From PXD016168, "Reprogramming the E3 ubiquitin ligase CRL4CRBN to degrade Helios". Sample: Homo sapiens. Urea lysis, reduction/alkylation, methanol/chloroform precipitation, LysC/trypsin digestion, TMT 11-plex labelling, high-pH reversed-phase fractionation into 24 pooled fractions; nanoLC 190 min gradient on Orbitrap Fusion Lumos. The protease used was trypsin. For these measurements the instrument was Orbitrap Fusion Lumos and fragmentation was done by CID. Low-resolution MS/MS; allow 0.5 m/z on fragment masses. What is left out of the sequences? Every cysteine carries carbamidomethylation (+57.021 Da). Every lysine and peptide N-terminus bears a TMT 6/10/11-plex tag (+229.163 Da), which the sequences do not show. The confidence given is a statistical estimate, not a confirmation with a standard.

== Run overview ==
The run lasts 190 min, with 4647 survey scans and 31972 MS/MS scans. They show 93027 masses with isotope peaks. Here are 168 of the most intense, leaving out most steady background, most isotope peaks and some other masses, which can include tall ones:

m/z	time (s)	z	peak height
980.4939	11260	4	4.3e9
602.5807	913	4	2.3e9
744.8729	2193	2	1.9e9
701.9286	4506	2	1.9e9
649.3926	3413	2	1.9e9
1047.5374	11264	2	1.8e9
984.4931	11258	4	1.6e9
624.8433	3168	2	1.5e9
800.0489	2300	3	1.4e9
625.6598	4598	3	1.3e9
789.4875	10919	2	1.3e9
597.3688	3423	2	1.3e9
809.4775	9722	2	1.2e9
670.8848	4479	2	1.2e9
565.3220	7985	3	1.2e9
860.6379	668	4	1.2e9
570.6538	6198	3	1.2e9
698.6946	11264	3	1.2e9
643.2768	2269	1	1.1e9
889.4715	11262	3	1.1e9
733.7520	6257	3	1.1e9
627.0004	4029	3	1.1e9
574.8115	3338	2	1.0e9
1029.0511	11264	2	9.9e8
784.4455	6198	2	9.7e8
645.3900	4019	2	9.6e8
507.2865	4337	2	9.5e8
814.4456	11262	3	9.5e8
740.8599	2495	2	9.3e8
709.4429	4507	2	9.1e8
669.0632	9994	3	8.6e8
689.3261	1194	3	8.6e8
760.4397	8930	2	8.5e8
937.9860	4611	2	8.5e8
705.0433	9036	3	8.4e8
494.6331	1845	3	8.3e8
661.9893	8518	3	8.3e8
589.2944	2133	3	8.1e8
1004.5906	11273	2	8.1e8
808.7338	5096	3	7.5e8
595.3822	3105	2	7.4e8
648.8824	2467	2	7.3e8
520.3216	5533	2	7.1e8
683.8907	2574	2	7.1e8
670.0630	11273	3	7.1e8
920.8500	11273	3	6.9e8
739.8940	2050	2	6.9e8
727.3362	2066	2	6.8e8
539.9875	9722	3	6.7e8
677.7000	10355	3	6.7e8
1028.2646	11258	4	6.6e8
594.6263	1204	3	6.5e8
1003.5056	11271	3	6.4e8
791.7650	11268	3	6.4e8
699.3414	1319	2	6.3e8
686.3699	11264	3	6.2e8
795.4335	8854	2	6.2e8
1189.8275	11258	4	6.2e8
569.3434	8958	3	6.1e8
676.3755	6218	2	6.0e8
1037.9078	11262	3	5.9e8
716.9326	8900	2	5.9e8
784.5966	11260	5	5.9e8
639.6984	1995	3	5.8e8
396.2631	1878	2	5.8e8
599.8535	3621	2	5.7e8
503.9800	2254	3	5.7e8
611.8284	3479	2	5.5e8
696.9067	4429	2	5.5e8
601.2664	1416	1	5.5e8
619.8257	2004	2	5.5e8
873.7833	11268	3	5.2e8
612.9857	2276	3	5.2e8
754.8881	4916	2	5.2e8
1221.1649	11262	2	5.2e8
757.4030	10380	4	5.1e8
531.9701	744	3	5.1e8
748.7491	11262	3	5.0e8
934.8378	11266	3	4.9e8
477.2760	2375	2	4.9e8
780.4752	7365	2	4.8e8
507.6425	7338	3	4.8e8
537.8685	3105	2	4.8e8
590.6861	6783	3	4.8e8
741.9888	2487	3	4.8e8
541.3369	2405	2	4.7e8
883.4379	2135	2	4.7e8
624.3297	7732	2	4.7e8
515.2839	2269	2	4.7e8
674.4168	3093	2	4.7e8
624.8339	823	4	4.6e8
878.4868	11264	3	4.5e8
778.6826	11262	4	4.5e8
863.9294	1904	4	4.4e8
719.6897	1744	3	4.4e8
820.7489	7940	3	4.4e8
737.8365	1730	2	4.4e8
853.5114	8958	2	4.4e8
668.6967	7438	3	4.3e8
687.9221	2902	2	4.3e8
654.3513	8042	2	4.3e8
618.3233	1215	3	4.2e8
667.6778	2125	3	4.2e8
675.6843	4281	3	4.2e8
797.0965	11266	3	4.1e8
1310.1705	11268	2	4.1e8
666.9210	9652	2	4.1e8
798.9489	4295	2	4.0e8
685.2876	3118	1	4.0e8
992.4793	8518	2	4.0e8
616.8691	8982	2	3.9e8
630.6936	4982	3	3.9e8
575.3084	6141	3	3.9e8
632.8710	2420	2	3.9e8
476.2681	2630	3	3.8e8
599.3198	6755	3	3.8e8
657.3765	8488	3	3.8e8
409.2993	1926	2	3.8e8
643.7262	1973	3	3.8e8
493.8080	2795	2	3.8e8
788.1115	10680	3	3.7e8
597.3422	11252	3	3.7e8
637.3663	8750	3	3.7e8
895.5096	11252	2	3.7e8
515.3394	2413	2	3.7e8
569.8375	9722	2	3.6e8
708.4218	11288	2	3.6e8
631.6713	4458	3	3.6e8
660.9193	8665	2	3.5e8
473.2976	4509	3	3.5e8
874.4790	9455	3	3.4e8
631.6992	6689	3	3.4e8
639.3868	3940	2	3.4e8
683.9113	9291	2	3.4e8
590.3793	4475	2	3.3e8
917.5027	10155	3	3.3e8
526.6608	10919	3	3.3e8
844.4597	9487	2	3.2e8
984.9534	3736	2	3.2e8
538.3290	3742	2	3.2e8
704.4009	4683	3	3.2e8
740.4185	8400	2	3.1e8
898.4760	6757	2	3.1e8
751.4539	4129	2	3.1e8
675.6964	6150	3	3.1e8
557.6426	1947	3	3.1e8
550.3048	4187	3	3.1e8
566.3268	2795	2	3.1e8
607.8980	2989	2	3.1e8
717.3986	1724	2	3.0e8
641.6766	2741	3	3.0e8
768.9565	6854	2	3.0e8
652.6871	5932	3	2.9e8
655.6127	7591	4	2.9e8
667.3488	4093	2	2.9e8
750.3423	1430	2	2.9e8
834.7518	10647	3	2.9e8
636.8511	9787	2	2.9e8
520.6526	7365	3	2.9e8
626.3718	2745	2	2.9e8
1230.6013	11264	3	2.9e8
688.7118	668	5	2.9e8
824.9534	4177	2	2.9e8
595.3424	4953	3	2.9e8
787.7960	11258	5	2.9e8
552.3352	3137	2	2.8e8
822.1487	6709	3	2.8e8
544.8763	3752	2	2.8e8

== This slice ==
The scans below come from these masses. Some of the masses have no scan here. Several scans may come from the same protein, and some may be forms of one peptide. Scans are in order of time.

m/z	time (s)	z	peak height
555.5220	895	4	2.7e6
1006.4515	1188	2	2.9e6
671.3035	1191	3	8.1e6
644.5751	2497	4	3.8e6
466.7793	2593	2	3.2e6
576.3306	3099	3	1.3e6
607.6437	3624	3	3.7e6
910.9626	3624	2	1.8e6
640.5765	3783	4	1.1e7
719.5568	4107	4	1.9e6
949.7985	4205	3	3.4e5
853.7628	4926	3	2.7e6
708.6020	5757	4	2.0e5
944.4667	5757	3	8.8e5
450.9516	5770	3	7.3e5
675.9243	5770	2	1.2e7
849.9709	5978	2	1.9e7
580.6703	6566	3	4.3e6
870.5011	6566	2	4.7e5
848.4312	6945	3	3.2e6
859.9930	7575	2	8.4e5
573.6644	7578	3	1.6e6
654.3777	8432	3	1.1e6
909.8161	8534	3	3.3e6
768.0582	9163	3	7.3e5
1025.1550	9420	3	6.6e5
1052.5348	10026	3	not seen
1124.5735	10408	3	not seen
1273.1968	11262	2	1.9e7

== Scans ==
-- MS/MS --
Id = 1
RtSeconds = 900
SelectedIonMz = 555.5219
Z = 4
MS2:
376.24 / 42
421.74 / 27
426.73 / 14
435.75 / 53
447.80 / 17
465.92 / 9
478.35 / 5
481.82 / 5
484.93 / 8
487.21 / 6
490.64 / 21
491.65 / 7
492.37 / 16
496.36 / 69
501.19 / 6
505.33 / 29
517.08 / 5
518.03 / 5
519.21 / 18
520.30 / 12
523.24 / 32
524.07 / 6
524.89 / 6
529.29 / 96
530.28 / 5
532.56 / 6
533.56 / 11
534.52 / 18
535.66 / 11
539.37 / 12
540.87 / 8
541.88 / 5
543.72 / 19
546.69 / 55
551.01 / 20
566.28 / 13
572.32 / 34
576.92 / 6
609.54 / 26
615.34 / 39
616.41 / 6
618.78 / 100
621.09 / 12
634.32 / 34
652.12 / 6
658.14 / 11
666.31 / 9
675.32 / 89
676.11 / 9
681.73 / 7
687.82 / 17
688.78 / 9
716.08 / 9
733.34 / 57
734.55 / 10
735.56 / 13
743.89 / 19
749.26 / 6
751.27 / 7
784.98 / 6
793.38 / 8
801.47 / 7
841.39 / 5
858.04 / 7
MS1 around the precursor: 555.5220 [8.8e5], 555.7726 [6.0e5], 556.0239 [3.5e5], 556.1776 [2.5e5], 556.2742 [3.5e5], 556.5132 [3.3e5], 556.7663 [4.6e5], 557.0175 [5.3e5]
Proposed peptide: ECVDHLSRDEDEEK
Confidence: 99%
Alternative assignments: n/a
From: Wings apart-like protein homolog (WAPL, Q7Z5K2)
Identified fragments:
- 376.24: y1
- 435.75: b5++
- 492.37: b6++
- 496.36: y10+++
- 501.19: b2-H2O
- 505.33: y2
- 519.21: b2
- 529.29: b11+++
- 551.01: parent-H2O++++
- 572.32: b12+++
- 618.78: y8++
- 634.32: y3
- 675.32: y9++
- 733.34: b4
- 743.89: y10++
- 793.38: b11++
- 801.47: y11++
- 858.04: b12++

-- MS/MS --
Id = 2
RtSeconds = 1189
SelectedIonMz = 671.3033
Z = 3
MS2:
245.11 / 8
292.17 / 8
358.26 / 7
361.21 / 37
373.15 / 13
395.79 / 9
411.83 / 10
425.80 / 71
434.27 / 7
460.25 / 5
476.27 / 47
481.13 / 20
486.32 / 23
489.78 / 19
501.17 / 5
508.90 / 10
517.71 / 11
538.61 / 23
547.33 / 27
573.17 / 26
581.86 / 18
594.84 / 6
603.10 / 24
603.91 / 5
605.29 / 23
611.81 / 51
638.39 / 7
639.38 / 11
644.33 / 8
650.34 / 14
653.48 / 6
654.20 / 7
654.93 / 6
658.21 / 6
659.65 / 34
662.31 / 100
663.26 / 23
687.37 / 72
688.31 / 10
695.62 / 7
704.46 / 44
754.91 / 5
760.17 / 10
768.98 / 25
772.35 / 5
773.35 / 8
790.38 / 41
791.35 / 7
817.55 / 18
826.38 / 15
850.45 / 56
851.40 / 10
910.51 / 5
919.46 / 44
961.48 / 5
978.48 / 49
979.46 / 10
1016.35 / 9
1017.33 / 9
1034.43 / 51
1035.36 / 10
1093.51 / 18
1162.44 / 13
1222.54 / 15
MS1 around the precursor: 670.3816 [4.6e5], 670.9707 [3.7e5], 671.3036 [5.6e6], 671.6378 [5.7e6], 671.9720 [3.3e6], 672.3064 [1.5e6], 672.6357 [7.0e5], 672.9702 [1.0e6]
Proposed peptide: QQSNYQDEQGEDWR
Confidence: 99%
Alternative assignments: n/a
From: Centrosomal protein of 128 kDa (CEP128, Q6ZU80)
Identified fragments:
- 358.26: b1
- 361.21: y2
- 395.79: y6++
- 425.80: b5++
- 460.25: y7++
- 476.27: y3
- 486.32: b2
- 489.78: b6++
- 508.90: y8-H2O++
- 517.71: y8++
- 547.33: b7++
- 581.86: y9++
- 605.29: y4
- 611.81: b8++
- 644.33: y5-H2O
- 654.20: y10-H2O++
- 662.31: y5
- 687.37: b4
- 688.31: b4 M+1
- 704.46: b10++
- 754.91: y12-H2O++
- 768.98: b11++
- 772.35: y6-H2O
- 773.35: y6-NH3
- 790.38: y6
- 791.35: y6 M+1
- 817.55: b12-H2O++
- 826.38: b12++
- 850.45: b5
- 851.40: b5 M+1
- 910.51: b13-H2O++
- 919.46: b13++ or y7
- 961.48: b6-NH3
- 978.48: b6
- 979.46: b6 M+1
- 1034.43: y8
- 1035.36: y8 M+1
- 1093.51: b7
- 1162.44: y9
- 1222.54: b8

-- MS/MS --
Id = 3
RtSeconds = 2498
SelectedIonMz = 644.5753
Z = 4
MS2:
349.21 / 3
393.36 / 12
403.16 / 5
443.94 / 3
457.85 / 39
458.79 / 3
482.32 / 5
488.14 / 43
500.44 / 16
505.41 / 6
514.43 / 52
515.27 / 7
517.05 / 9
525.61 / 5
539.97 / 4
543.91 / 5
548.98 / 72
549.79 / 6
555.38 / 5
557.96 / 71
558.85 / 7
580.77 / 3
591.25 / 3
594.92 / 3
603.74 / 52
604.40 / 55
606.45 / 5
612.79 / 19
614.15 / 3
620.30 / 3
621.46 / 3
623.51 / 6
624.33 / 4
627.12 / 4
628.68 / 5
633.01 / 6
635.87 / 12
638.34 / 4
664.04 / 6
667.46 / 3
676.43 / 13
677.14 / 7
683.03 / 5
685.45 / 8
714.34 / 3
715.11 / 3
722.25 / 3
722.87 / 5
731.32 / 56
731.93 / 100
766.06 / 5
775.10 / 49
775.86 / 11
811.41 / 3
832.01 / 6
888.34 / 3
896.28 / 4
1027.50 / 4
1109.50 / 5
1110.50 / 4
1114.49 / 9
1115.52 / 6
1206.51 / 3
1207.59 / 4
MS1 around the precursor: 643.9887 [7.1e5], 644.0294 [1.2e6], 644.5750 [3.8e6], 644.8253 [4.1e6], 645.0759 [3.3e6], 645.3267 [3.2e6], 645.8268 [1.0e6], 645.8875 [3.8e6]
Proposed peptide: AHSLM[+15.9949]ELSPSAPPGGSPHLDSSR
Confidence: 99%
Alternative assignments: n/a
From: Stromal interaction molecule 1 (STIM1, Q13586)
Identified fragments:
- 349.21: y3
- 393.36: b5++
- 457.85: b6++
- 488.14: y15+++
- 514.43: b7++
- 517.05: y16+++
- 555.38: y11++
- 557.96: b8++
- 603.74: y12++
- 638.34: b4
- 676.43: b11-H2O++
- 683.03: y14++
- 685.45: b11++
- 714.34: y6
- 731.32: y15++
- 775.10: y16++
- 811.41: y7
- 1027.50: b7
- 1109.50: y11
- 1110.50: y11 M+1
- 1114.49: b8
- 1115.52: b8 M+1
- 1206.51: y12

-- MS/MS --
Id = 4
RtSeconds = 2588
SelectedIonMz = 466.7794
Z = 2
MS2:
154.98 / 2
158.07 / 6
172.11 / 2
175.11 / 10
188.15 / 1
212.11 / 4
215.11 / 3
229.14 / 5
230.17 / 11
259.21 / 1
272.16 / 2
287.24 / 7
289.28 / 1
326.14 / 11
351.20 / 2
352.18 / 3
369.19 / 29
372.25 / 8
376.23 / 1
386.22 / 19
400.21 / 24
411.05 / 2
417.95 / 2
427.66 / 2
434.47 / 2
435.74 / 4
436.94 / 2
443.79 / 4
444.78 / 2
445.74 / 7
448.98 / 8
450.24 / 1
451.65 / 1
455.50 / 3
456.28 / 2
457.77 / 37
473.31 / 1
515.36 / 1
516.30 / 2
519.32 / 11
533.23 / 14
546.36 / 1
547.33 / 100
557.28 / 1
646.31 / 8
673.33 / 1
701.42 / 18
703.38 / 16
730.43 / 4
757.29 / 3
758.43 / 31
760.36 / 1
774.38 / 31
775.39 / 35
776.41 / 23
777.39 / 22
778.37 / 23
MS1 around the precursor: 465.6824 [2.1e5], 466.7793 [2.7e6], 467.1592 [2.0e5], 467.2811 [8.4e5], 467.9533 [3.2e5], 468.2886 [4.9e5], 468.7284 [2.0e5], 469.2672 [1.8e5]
Proposed peptide: GLFPGGR
Confidence: 99%
Alternative assignments: n/a
From: Integrin alpha-L (ITGAL, P20701)
Identified fragments:
- 158.07: y1-NH3
- 175.11: y1
- 215.11: y2-NH3
- 287.24: b1
- 369.19: y4-NH3
- 372.25: a2
- 386.22: y4
- 400.21: b2
- 457.77: parent-H2O++
- 519.32: a3
- 533.23: y5
- 547.33: b3
- 646.31: y6
- 701.42: b5
- 730.43: a6
- 758.43: b6

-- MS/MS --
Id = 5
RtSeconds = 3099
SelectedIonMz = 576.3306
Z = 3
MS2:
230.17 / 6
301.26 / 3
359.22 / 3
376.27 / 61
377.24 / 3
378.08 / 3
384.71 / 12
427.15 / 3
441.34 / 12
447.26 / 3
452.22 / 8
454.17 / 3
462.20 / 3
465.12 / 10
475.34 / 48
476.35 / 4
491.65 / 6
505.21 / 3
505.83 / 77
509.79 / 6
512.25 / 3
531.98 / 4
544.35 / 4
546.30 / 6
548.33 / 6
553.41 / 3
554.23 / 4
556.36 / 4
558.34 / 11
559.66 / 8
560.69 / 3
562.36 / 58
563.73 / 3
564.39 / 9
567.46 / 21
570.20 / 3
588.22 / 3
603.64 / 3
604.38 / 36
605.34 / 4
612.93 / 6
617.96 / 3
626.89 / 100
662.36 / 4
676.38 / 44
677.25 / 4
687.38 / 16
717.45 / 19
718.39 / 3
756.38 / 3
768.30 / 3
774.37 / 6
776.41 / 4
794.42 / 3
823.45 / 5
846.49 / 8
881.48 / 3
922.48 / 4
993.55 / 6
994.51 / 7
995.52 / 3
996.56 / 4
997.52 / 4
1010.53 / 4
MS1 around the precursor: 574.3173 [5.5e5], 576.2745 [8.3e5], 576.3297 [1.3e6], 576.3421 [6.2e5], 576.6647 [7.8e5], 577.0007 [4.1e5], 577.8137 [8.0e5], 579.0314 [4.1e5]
Proposed peptide: SHQADLELEVK
Confidence: 99%
Alternative assignments: n/a
From: Centrosomal protein of 128 kDa (CEP128, Q6ZU80)
Identified fragments:
- 376.27: y1
- 377.24: y1 M+1
- 384.71: b5++
- 441.34: b6++
- 454.17: b2
- 465.12: y10-H2O+++
- 475.34: y2
- 476.35: y2 M+1
- 505.83: b7++
- 562.36: b8++
- 564.39: b3-H2O or y8-H2O++
- 604.38: y3
- 605.34: y3 M+1
- 626.89: b9++
- 676.38: b10++
- 717.45: y4
- 718.39: y4 M+1
- 768.30: b5
- 846.49: y5
- 881.48: b6
- 1010.53: b7

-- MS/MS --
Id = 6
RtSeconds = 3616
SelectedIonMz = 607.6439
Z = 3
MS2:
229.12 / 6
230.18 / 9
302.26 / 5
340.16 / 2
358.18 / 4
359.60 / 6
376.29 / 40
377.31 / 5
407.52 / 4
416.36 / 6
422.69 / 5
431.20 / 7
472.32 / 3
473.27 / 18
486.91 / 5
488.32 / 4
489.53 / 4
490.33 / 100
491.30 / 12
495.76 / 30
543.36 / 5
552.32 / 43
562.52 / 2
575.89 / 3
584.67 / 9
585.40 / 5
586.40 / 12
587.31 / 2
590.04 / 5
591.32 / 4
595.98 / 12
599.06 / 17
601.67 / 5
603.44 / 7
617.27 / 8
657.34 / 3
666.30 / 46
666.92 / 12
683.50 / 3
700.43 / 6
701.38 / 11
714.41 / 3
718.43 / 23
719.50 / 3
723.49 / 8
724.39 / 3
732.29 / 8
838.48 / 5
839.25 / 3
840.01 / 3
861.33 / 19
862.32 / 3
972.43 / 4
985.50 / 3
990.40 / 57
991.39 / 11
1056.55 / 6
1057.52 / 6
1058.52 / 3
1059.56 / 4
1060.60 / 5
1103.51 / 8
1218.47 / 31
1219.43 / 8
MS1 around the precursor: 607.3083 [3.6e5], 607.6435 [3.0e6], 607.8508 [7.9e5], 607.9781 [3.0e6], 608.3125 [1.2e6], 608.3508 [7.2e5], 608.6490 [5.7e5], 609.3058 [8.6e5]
Proposed peptide: EEEDEELDLNK
Confidence: 99%
Alternative assignments: n/a
From: Wings apart-like protein homolog (WAPL, Q7Z5K2)
Identified fragments:
- 302.26: y3++
- 376.29: y1
- 377.31: y1 M+1
- 416.36: y5++
- 431.20: b5++
- 473.27: y2-NH3
- 488.32: b2
- 490.33: y2
- 491.30: y2 M+1
- 495.76: b6++
- 552.32: b7++
- 585.40: y3-H2O
- 586.40: y3-NH3
- 587.31: y3-NH3 M+1
- 603.44: y3
- 617.27: b3
- 657.34: b9-H2O++
- 666.30: b9++
- 700.43: y4-H2O
- 701.38: y4-NH3
- 718.43: y4
- 719.50: y4 M+1
- 723.49: b10++
- 732.29: b4
- 861.33: b5
- 862.32: b5 M+1
- 972.43: b6-H2O
- 990.40: b6
- 991.39: b6 M+1
- 1103.51: b7
- 1218.47: b8
- 1219.43: b8 M+1

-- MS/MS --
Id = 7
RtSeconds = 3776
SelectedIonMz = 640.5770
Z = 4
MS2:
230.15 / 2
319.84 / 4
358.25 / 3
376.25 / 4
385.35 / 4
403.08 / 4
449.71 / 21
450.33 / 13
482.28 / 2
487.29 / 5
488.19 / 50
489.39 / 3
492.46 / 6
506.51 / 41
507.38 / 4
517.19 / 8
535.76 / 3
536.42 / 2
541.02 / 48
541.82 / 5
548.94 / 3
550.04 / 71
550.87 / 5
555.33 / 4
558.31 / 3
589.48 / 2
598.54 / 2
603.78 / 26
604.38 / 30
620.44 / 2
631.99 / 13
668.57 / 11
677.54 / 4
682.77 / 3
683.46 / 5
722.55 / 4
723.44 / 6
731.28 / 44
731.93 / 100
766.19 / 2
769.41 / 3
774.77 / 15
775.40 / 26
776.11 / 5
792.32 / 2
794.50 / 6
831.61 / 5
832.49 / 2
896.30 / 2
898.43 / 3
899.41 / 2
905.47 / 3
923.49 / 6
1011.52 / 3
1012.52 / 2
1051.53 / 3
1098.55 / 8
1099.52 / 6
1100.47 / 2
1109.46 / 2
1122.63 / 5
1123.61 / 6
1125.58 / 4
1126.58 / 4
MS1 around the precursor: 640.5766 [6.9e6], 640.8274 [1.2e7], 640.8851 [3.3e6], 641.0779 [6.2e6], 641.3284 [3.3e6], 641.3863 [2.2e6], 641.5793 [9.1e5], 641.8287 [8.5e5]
Against scan 3, this peptide measures about 15.99 Da lighter. Recurring here: that scan's y11, y11++, y12++, y14++, y15++, y15+++ and y16+++. Shifted by that mass, divided by the ion's charge: scan 3's b7 to 1011.52, b7++ to 506.51, b8 to 1098.55, b8++ to 550.04, b11++ to 677.54.
Proposed peptide: AHSLMELSPSAPPGGSPHLDSSR
Confidence: 99%
Alternative assignments: n/a
From: Stromal interaction molecule 1 (STIM1, Q13586)
Identified fragments:
- 488.19: y15+++
- 506.51: b7++
- 517.19: y16+++
- 550.04: b8++
- 555.33: y11++
- 603.78: y12++
- 668.57: b11-H2O++
- 677.54: b11++
- 682.77: y14++
- 731.28: y15++
- 769.41: b5
- 774.77: b13++ or y16++
- 923.49: b17++
- 1011.52: b7
- 1098.55: b8
- 1099.52: b8 M+1
- 1109.46: y11

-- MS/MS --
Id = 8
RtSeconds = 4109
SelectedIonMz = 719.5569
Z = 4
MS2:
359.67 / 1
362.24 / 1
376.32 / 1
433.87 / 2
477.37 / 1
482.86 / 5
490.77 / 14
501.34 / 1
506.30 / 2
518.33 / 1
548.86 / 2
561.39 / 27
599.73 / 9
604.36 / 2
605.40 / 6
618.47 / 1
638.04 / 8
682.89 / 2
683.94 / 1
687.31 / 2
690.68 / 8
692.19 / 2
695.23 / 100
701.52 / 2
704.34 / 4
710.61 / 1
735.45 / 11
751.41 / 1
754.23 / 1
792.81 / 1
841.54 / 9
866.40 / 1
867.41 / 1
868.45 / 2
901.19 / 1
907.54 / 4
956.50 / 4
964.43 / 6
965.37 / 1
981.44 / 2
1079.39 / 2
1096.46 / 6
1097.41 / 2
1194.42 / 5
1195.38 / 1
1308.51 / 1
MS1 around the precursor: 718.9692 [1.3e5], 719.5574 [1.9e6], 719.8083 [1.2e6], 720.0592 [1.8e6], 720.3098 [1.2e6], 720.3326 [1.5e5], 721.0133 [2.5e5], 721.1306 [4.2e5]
Proposed peptide: FTGS[+79.9663]FDDDPDPHRDPYGEEVDR
Confidence: 65%
Alternative assignments: FT[+79.9663]GSFDDDPDPHRDPYGEEVDR, probability 30%
From: Protein transport protein Sec16A (SEC16A, O15027)
Identified fragments, assuming the first:
- 490.77: y12+++
- 548.86: b8-H3PO4++
- 561.39: y14+++
- 599.73: y15+++ or b13+++
- 604.36: b4-H3PO4
- 605.40: b14-H3PO4+++
- 695.23: parent-H3PO4++++
- 704.34: y6
- 735.45: y12++
- 751.41: b5-H3PO4
- 841.54: y14++
- 866.40: b6-H3PO4
- 868.45: b21-H3PO4+++
- 907.54: b14-H3PO4++
- 981.44: b7-H3PO4
- 1096.46: b8-H3PO4
- 1097.41: b8-H3PO4 M+1
- 1194.42: b8
- 1195.38: b8 M+1
- 1308.51: b10-H3PO4

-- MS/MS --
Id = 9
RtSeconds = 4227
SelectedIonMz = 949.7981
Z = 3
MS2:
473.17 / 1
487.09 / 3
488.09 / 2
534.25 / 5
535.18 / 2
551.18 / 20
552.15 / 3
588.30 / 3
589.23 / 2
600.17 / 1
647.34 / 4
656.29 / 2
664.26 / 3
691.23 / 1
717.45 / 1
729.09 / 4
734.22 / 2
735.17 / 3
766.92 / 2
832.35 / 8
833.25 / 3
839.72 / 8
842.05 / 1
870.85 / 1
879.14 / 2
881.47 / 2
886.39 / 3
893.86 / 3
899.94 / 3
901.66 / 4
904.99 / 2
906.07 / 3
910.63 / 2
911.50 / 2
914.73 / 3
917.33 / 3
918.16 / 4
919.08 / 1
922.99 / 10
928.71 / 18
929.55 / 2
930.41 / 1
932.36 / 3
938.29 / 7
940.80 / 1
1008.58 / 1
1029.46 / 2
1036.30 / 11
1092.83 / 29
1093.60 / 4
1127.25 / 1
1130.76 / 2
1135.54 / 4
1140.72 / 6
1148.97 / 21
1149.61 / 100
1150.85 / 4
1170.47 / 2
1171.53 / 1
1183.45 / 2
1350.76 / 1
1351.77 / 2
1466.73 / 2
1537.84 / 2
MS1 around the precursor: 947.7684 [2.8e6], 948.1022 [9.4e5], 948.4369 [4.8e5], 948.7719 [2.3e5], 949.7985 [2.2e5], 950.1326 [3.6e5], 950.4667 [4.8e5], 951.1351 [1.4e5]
Proposed peptide: ENDEDDVHQRPLPQPALLPM[+15.9949]SSN
Confidence: 99%
Alternative assignments: n/a
From: Lymphocyte cytosolic protein 2 (LCP2, Q13094)
Identified fragments:
- 534.25: y5-NH3
- 535.18: y5-NH3 M+1
- 551.18: y5
- 552.15: y5 M+1
- 588.30: b3
- 656.29: b9++
- 664.26: y6
- 832.35: b5
- 839.72: b12++
- 901.66: y16++
- 1036.30: b16++
- 1092.83: b17++
- 1148.97: b18++
- 1170.47: y11
- 1171.53: y11 M+1
- 1183.45: b8

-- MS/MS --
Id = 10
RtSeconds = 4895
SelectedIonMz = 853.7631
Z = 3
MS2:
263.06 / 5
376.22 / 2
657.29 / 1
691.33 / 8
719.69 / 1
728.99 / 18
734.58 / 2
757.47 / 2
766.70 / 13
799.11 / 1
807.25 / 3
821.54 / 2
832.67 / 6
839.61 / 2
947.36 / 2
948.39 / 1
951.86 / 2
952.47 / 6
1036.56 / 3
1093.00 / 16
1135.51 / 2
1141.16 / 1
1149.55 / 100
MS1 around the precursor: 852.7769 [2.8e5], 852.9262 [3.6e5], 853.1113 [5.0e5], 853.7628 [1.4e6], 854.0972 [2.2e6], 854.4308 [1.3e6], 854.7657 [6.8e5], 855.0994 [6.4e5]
Compared with scan 9, the neutral mass is about 288.10 Da lighter. Shared peaks include that scan's b12++ and b17++. Shifted by that mass: that scan's y5 to 263.06 (y2 here), y6 to 376.22 (y3 here).
Proposed peptide: ENDEDDVHQRPLPQPALLPM[+15.9949]
Confidence: 90%
Alternative assignments: n/a
From: Lymphocyte cytosolic protein 2 (LCP2, Q13094)
Identified fragments:
- 263.06: y2
- 376.22: y3
- 691.33: b16+++
- 728.99: b17+++ or y19-NH3+++
- 766.70: b18+++
- 807.25: y14++
- 839.61: b12++
- 947.36: b6
- 948.39: b6 M+1
- 1093.00: b17++
- 1149.55: b18++

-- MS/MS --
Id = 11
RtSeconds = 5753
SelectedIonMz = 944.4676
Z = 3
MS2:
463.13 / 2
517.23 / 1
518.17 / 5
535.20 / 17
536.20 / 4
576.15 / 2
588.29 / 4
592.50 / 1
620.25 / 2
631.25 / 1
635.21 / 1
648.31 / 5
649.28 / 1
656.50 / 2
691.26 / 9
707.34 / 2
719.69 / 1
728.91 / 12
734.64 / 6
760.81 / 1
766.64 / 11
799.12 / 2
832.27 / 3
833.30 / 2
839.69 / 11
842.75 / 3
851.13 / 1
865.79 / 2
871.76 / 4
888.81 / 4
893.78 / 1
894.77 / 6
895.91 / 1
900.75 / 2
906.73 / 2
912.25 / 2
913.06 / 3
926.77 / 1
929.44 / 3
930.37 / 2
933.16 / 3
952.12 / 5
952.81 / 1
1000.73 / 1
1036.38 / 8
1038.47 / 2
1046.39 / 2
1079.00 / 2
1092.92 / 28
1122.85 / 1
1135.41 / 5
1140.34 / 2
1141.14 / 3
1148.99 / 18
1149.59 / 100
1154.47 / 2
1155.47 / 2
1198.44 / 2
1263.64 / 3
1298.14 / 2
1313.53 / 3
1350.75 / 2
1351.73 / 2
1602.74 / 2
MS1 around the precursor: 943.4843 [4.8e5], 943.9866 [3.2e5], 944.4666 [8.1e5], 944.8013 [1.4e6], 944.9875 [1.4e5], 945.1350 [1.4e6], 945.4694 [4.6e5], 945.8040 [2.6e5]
Compared with scan 9, this peptide measures about 15.99 Da lighter. Recurring here: that scan's b3, b12++, b17++ and b18++. Moved by the same mass: that scan's y5 to 535.20, y6 to 648.31.
Proposed peptide: ENDEDDVHQRPLPQPALLPMSSN
Confidence: 99%
Alternative assignments: n/a
From: Lymphocyte cytosolic protein 2 (LCP2, Q13094)
Identified fragments:
- 518.17: y5-NH3
- 535.20: y5
- 536.20: y5 M+1
- 588.29: b3
- 648.31: y6
- 649.28: y6 M+1
- 691.26: b16+++
- 728.91: b17+++
- 766.64: b18+++
- 839.69: b12++
- 929.44: y9
- 952.12: b14++
- 1092.92: b17++
- 1148.99: b18++
- 1155.47: a8

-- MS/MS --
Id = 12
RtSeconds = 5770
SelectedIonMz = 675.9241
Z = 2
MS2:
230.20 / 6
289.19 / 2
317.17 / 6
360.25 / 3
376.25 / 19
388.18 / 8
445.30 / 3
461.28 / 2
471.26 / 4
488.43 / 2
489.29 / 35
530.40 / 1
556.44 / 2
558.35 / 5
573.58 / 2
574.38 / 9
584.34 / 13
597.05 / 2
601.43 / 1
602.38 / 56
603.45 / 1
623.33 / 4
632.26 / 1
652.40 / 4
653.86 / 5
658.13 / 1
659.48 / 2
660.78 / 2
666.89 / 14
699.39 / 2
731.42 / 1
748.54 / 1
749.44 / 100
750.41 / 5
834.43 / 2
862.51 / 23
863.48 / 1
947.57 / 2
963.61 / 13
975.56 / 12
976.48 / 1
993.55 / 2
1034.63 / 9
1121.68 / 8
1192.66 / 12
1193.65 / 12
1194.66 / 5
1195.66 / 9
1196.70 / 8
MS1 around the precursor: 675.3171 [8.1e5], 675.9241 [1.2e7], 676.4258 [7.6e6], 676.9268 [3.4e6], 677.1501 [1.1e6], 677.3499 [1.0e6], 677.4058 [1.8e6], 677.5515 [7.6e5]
Proposed peptide: SATLPYIK
Confidence: 99%
Alternative assignments: n/a
From: Nuclear receptor corepressor 1 (NCOR1, O75376)
Identified fragments:
- 289.19: a1
- 317.17: b1
- 360.25: a2
- 376.25: y1
- 388.18: b2
- 461.28: a3
- 471.26: b3-H2O
- 489.29: b3 or y2
- 574.38: a4
- 584.34: b4-H2O
- 602.38: b4
- 603.45: b4 M+1
- 652.40: y3
- 666.89: parent-H2O++
- 699.39: b5
- 749.44: y4
- 750.41: y4 M+1
- 862.51: y5 or b6
- 947.57: a7
- 963.61: y6
- 975.56: b7
- 976.48: b7 M+1
- 1034.63: y7

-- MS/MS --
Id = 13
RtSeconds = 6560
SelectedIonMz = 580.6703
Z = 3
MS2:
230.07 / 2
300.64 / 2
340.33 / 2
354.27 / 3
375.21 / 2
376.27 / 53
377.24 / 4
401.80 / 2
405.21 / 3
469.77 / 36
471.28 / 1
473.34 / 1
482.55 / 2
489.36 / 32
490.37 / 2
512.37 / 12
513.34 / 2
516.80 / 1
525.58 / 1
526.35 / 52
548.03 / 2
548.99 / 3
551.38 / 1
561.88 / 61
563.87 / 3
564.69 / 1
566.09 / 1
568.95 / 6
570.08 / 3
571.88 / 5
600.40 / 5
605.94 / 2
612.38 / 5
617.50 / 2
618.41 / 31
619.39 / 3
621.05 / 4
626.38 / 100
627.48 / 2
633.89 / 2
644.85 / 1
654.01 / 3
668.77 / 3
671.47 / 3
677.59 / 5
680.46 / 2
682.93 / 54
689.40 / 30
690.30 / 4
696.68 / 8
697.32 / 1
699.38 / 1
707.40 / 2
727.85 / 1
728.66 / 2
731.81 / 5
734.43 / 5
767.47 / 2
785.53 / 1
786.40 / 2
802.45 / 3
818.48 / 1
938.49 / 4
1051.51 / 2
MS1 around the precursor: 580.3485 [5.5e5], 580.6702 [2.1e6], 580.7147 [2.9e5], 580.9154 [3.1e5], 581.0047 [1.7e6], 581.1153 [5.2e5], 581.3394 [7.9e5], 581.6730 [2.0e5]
Proposed peptide: AHLEEEIAELK
Confidence: 99%
Alternative assignments: n/a
From: Centrosomal protein of 128 kDa (CEP128, Q6ZU80)
Identified fragments:
- 376.27: y1
- 377.24: y1 M+1
- 405.21: b5++
- 469.77: b6++
- 489.36: y2
- 490.37: y2 M+1
- 526.35: b7++
- 561.88: b8++
- 600.40: y3-H2O
- 618.41: y3
- 619.39: y3 M+1
- 626.38: b9++
- 671.47: y4-H2O
- 682.93: b10++
- 689.40: y4
- 690.30: y4 M+1
- 802.45: y5
- 938.49: b6
- 1051.51: b7

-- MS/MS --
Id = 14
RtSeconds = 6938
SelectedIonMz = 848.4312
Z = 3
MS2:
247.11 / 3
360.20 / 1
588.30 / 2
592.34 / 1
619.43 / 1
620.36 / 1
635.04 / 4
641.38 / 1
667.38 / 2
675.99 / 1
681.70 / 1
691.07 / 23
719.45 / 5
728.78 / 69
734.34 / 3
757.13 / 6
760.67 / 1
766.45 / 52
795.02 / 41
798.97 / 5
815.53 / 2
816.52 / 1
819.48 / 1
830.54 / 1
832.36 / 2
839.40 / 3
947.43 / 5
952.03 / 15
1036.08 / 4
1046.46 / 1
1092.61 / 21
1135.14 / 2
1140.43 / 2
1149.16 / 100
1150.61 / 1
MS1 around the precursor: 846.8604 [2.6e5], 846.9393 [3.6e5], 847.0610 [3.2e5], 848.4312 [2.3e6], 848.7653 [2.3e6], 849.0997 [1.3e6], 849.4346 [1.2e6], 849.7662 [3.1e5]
Against scan 10, the neutral mass is about 16.00 Da lighter. The peaks in common include scan 10's b6, b12++, b17++, b18++ and b18+++. Moved by the same mass, divided by the ion's charge: scan 10's y2 to 247.11, y3 to 360.20, y14++ to 798.97.
Proposed peptide: ENDEDDVHQRPLPQPALLPM
Confidence: 99%
Alternative assignments: n/a
From: Lymphocyte cytosolic protein 2 (LCP2, Q13094)
Identified fragments:
- 247.11: y2
- 360.20: y3
- 588.30: b3
- 635.04: b14+++
- 641.38: y6
- 691.07: y18+++ or b16+++
- 728.78: b17+++
- 734.34: b10++
- 766.45: b18+++
- 798.97: y14++
- 832.36: b5
- 839.40: b12++
- 947.43: b6
- 952.03: b14++
- 1046.46: b7
- 1092.61: b17++
- 1149.16: b18++

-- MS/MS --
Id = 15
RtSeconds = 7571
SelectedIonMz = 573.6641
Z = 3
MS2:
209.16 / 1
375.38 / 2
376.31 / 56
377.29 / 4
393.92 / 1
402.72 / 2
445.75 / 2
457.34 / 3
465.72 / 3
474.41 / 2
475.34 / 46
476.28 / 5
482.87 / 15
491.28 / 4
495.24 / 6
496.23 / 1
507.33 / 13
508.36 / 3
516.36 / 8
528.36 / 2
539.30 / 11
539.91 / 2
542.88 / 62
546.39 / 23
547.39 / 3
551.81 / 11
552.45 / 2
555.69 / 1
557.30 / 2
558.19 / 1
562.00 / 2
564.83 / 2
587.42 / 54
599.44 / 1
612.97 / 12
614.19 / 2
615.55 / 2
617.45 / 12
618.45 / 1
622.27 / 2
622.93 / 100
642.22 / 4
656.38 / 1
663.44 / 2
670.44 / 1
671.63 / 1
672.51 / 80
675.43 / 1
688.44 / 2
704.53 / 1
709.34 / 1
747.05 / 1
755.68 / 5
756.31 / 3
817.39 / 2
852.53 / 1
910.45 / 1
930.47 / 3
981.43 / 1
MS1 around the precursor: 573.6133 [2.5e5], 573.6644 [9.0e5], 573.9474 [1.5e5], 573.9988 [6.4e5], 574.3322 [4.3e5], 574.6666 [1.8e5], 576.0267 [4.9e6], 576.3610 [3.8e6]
Proposed peptide: PTMEEITAAAVK
Confidence: 99%
Alternative assignments: n/a
From: Antigen peptide transporter 1 (TAP1, Q03518)
Identified fragments:
- 376.31: y1
- 377.29: y1 M+1
- 465.72: b6++
- 475.34: y2
- 476.28: y2 M+1
- 507.33: b7-H2O++ or y8-H2O++
- 528.36: y3-H2O
- 542.88: b8-H2O++
- 546.39: y3
- 547.39: y3 M+1
- 551.81: b8++
- 587.42: b9++
- 617.45: y4
- 618.45: y4 M+1
- 622.93: b10++
- 672.51: b11++
- 930.47: b6

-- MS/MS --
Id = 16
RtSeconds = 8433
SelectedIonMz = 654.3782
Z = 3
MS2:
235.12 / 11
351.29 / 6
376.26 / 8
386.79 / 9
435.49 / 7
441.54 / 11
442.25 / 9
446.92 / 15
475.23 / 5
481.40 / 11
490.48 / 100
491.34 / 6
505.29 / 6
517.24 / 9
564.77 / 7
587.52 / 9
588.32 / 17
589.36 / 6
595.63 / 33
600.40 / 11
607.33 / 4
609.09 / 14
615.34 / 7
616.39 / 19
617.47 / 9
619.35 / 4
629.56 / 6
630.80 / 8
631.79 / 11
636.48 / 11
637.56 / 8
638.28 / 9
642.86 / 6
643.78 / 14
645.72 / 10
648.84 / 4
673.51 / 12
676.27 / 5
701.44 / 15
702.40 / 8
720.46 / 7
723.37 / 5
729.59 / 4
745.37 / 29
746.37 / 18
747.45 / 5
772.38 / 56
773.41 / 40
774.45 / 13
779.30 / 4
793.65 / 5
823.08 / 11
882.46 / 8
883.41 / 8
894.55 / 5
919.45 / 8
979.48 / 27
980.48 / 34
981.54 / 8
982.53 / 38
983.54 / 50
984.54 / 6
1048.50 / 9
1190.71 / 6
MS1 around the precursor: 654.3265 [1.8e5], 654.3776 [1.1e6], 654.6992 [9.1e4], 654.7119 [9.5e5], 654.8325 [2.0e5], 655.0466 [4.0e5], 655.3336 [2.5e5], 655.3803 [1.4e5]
Proposed peptide: PNFLAPLPHEVTQLR
Confidence: 99%
Alternative assignments: n/a
From: SH3 and PX domain-containing protein 2B (SH3PXD2B, A1X283)
Identified fragments:
- 386.79: b5++
- 441.54: y7++
- 481.40: y8-H2O++
- 490.48: y8++
- 517.24: y4
- 588.32: b3
- 589.36: b3 M+1
- 595.63: y10++
- 609.09: b9++
- 616.39: y5
- 617.47: y5 M+1
- 630.80: y11++
- 673.51: b10++
- 701.44: b4
- 702.40: b4 M+1
- 723.37: b11++
- 745.37: y6
- 746.37: y6 M+1
- 772.38: b5
- 882.46: y7
- 979.48: y8
- 982.53: b7

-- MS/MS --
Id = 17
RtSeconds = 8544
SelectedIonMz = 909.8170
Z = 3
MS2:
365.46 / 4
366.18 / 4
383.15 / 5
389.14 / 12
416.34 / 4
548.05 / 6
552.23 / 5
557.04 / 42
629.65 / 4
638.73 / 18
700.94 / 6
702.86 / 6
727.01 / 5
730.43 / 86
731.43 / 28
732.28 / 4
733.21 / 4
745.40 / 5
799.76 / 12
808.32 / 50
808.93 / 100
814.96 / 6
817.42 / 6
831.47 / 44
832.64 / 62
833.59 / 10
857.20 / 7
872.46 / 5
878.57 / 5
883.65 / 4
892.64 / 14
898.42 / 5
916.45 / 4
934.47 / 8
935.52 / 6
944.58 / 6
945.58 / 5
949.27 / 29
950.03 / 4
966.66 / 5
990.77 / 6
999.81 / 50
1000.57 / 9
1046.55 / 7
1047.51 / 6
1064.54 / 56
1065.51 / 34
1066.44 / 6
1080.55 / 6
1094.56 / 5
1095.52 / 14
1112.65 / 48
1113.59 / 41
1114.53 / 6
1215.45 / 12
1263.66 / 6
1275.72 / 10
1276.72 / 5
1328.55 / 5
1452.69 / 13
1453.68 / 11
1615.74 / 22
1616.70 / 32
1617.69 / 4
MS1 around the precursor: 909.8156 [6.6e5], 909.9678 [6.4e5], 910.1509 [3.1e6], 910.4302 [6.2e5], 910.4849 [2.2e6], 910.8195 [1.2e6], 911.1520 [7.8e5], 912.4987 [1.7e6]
Proposed peptide: ELATTSTMPYQYPALTPEQK
Confidence: 99%
Alternative assignments: n/a
From: Isoform 2 of Fructose-bisphosphate aldolase A (ALDOA, P04075-2)
Identified fragments:
- 416.34: y5++
- 557.04: y8++
- 638.73: y9++
- 702.86: y10++
- 727.01: b11++
- 730.43: y4
- 731.43: y4 M+1
- 745.40: b5
- 799.76: b12-H2O++ or b12-NH3++
- 808.32: b12++
- 831.47: y5
- 832.64: y12++
- 892.64: b14++
- 898.42: y13++
- 944.58: y6
- 949.27: b15++
- 999.81: b16++
- 1046.55: b8-H2O
- 1064.54: b8
- 1065.51: b8 M+1
- 1094.56: y8-H2O
- 1095.52: y8-NH3
- 1112.65: y8
- 1113.59: y8 M+1
- 1275.72: y9
- 1276.72: y9 M+1
- 1452.69: b11
- 1453.68: b11 M+1
- 1615.74: b12

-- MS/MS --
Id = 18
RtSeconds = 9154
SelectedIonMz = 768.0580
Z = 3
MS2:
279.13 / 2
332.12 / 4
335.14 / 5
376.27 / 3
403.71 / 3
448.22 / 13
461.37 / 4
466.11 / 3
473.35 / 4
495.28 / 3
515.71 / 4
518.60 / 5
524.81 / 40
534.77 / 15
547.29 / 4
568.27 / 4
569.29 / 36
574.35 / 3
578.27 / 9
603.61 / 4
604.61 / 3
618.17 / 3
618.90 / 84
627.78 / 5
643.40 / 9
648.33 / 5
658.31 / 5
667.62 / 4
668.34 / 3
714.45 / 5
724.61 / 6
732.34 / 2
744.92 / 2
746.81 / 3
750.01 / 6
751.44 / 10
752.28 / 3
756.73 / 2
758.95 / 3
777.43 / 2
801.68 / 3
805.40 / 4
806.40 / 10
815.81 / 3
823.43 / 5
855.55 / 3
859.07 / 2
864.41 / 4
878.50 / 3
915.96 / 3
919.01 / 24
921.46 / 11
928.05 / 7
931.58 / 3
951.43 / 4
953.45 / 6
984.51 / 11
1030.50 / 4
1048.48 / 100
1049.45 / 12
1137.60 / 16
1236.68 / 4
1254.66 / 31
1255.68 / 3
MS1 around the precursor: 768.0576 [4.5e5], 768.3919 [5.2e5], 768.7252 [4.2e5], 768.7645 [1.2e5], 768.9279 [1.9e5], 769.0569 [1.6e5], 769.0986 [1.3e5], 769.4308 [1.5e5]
Proposed peptide: ASAALYDFSVPSSETVICR
Confidence: 99%
Alternative assignments: n/a
From: Krueppel-like factor 10 (KLF10, Q13118)
Identified fragments:
- 335.14: y2
- 448.22: y3
- 524.81: y9++
- 534.77: b8++
- 547.29: y4
- 569.29: b9-H2O++
- 574.35: y10++
- 578.27: b9++
- 618.90: b10-H2O++
- 627.78: b10++
- 643.40: b5
- 648.33: y5
- 777.43: y6
- 806.40: b6
- 864.41: y7
- 919.01: b16-H2O++
- 921.46: b7
- 928.05: b16++
- 951.43: y8
- 984.51: b17++
- 1030.50: y9-H2O
- 1048.48: y9
- 1049.45: y9 M+1
- 1137.60: b9-H2O
- 1236.68: b10-H2O
- 1254.66: b10
- 1255.68: b10 M+1

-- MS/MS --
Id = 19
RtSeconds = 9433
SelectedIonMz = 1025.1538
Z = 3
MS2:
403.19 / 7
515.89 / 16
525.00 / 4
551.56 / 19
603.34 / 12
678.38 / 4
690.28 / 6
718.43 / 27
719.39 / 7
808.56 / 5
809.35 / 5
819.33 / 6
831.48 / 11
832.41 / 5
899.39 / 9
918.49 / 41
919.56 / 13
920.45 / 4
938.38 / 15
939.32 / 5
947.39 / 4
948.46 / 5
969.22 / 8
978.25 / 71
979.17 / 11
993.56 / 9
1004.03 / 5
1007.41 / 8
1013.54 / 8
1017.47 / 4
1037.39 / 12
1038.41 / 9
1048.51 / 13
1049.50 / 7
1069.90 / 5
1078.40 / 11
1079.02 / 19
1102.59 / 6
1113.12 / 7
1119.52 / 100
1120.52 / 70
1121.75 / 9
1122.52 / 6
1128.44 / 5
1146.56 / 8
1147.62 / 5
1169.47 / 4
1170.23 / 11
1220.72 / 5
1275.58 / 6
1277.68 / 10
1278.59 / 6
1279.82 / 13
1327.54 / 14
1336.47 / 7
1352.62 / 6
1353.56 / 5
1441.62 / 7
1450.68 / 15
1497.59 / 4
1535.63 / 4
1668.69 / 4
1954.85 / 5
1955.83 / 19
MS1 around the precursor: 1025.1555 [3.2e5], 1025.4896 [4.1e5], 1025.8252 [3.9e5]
Proposed peptide: SSAGSAEQTAPGDSTGYMEVSLDSLDLR
Confidence: 99%
Alternative assignments: n/a
From: Histone-lysine N-methyltransferase EHMT1 (EHMT1, Q9H9B1)
Identified fragments:
- 403.19: y3
- 603.34: y5
- 690.28: b6
- 718.43: y6
- 719.39: y6 M+1
- 808.56: b16-H2O++
- 819.33: b7
- 831.48: y7
- 832.41: y7 M+1
- 899.39: b17++
- 918.49: y8
- 919.56: y8 M+1
- 947.39: b8
- 978.25: y18++
- 1013.54: y19++
- 1017.47: y9
- 1048.51: b9
- 1049.50: b9 M+1
- 1078.40: b20++
- 1102.59: b10-NH3
- 1113.12: b21-H2O++
- 1119.52: b10
- 1120.52: b10 M+1
- 1146.56: y10
- 1147.62: y10 M+1
- 1169.47: b22-H2O++
- 1277.68: y11
- 1278.59: y11 M+1
- 1279.82: b24++
- 1497.59: y13
- 1954.85: y18

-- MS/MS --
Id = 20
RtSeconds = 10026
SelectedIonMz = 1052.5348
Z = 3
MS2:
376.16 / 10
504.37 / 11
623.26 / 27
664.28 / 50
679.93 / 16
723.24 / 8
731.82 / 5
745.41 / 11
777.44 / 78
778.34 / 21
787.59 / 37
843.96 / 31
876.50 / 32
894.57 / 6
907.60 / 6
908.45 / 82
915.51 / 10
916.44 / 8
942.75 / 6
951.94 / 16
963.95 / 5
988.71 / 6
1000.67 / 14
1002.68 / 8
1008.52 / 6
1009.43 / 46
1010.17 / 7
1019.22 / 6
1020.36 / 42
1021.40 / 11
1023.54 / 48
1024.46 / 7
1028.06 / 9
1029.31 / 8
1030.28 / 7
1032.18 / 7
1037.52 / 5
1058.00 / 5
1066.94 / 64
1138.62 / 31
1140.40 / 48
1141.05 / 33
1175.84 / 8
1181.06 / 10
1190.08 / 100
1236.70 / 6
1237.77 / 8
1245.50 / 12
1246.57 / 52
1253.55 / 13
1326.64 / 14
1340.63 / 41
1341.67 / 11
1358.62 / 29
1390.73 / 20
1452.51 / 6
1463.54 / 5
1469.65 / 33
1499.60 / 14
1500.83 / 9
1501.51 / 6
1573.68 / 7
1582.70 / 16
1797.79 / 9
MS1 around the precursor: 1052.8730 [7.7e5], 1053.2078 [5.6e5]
Proposed peptide: RTEEGISNEISQLESDDFVICQK
Confidence: 99%
Alternative assignments: n/a
From: BLOC-2 complex member HPS3 (HPS3, Q969F9)
Identified fragments:
- 376.16: y1
- 504.37: y2
- 623.26: b9++
- 664.28: y3
- 679.93: b10++
- 723.24: b11++
- 745.41: b4
- 777.44: y4
- 778.34: y4 M+1
- 787.59: b12++
- 843.96: b13++
- 876.50: y5
- 908.45: b14++
- 915.51: b6
- 951.94: b15++
- 1000.67: b16-H2O++
- 1002.68: b7
- 1009.43: b16++
- 1020.36: y15++
- 1023.54: y6
- 1024.46: y6 M+1
- 1058.00: b17-H2O++
- 1066.94: b17++
- 1138.62: y7
- 1140.40: b18++
- 1181.06: b19-H2O++
- 1190.08: b19++
- 1236.70: y8-NH3
- 1237.77: b20-H2O++
- 1245.50: b9
- 1246.57: b20++
- 1253.55: y8
- 1340.63: y9
- 1358.62: b10
- 1390.73: b22++
- 1469.65: y10
- 1573.68: b12
- 1582.70: y11
- 1797.79: y13

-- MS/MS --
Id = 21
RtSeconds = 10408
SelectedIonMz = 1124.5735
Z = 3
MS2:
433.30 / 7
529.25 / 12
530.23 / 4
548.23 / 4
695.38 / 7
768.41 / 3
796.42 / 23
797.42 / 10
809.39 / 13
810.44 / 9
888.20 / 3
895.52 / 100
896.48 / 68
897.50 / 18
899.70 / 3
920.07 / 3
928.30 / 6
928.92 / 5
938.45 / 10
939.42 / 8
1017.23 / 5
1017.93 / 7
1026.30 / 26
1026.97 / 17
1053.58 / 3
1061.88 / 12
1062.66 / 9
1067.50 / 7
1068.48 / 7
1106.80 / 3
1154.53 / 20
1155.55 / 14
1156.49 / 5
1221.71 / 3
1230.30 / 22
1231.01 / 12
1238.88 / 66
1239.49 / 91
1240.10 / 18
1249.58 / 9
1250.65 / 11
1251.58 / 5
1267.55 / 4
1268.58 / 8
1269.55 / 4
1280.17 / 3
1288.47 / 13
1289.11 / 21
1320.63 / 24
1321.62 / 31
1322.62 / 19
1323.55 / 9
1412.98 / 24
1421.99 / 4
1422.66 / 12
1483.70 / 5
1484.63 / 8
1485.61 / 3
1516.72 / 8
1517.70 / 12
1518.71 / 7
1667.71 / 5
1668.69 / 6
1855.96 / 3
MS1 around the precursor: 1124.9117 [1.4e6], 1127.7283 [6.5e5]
Proposed peptide: SPDPGIVPQEAPVGNSLSELSEEN[+0.9840]FDGK
Confidence: 30%
Alternative assignments: SPDPGIVPQEAPVGN[+0.9840]SLSELSEENFDGK, probability 30%; SPDPGIVPQEAPVGNSLSELSEENFDGK as its M+1 isotope, probability 25%
From: Protein transport protein Sec16A (SEC16A, O15027)
Identified fragments, assuming the first:
- 433.30: y2
- 529.25: b3
- 548.23: y3
- 695.38: y4
- 768.41: a6
- 796.42: b6
- 797.42: b6 M+1
- 810.44: y5
- 888.20: b16++
- 895.52: b7
- 896.48: b7 M+1
- 928.30: y15++
- 1026.30: y17++
- 1061.88: y18++
- 1155.55: y8
- 1156.49: y8 M+1
- 1221.71: a10
- 1230.30: y21-H2O++
- 1239.49: y21++
- 1249.58: b10
- 1250.65: y9-H2O
- 1268.58: y9
- 1269.55: y9 M+1
- 1289.11: y22++
- 1320.63: b11
- 1412.98: b25++
- 1422.66: y25++
- 1484.63: y11
- 1485.61: y11 M+1
- 1516.72: b13
- 1667.71: y13-NH3
- 1668.69: y13-NH3 M+1
- 1855.96: y15

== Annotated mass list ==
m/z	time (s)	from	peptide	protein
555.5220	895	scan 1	ECVDHLSRDEDEEK	WAPL
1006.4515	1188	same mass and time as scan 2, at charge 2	QQSNYQDEQGEDWR	CEP128
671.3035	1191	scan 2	QQSNYQDEQGEDWR	CEP128
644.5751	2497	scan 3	AHSLM[+15.9949]ELSPSAPPGGSPHLDSSR	STIM1
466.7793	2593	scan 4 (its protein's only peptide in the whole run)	GLFPGGR	ITGAL (rests on one peptide)
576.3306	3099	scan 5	SHQADLELEVK	CEP128
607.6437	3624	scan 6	EEEDEELDLNK	WAPL
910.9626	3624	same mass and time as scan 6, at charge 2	EEEDEELDLNK	WAPL
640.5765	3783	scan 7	AHSLMELSPSAPPGGSPHLDSSR	STIM1
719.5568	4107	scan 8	FTGS[+79.9663]FDDDPDPHRDPYGEEVDR (site uncertain)	SEC16A
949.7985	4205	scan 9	ENDEDDVHQRPLPQPALLPM[+15.9949]SSN	LCP2
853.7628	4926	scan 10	ENDEDDVHQRPLPQPALLPM[+15.9949]	LCP2
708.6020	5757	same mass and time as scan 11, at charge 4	ENDEDDVHQRPLPQPALLPMSSN	LCP2
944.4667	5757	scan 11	ENDEDDVHQRPLPQPALLPMSSN	LCP2
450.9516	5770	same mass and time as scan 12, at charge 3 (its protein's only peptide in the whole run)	SATLPYIK	NCOR1 (rests on one peptide)
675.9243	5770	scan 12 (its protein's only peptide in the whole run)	SATLPYIK	NCOR1 (rests on one peptide)
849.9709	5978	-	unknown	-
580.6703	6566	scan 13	AHLEEEIAELK	CEP128
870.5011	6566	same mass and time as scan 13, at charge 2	AHLEEEIAELK	CEP128
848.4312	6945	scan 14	ENDEDDVHQRPLPQPALLPM	LCP2
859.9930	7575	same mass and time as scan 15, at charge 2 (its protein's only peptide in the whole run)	PTMEEITAAAVK	TAP1 (rests on one peptide)
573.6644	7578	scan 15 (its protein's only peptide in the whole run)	PTMEEITAAAVK	TAP1 (rests on one peptide)
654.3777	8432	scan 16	PNFLAPLPHEVTQLR	SH3PXD2B
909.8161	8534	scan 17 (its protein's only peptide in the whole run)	ELATTSTMPYQYPALTPEQK	ALDOA (rests on one peptide)
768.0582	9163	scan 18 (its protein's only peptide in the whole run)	ASAALYDFSVPSSETVICR	KLF10 (rests on one peptide)
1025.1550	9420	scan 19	SSAGSAEQTAPGDSTGYMEVSLDSLDLR	EHMT1
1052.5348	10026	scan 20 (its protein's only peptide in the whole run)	RTEEGISNEISQLESDDFVICQK	HPS3 (rests on one peptide)
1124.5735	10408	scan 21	SPDPGIVPQEAPVGNSLSELSEEN[+0.9840]FDGK (modification uncertain)	SEC16A
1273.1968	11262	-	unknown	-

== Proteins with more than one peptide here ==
- Scans 1 and 6: 2 peptides of Wings apart-like protein homolog (WAPL, Q7Z5K2). These scans cover residues 830-843 and 1097-1107 of its 1190 residues.
- Scans 2, 5 and 13: 3 peptides of Centrosomal protein of 128 kDa (CEP128, Q6ZU80). These scans cover residues 336-349, 572-582 and 610-620 of its 1094 residues.
- Scans 8 and 21: 2 peptides of Protein transport protein Sec16A (SEC16A, O15027). These scans cover residues 1324-1345 and 2022-2049 of its 2357 residues.
- Scans 9, 10, 11 and 14: 2 peptides of Lymphocyte cytosolic protein 2 (LCP2, Q13094). These scans cover residues 318-340 of its 533 residues.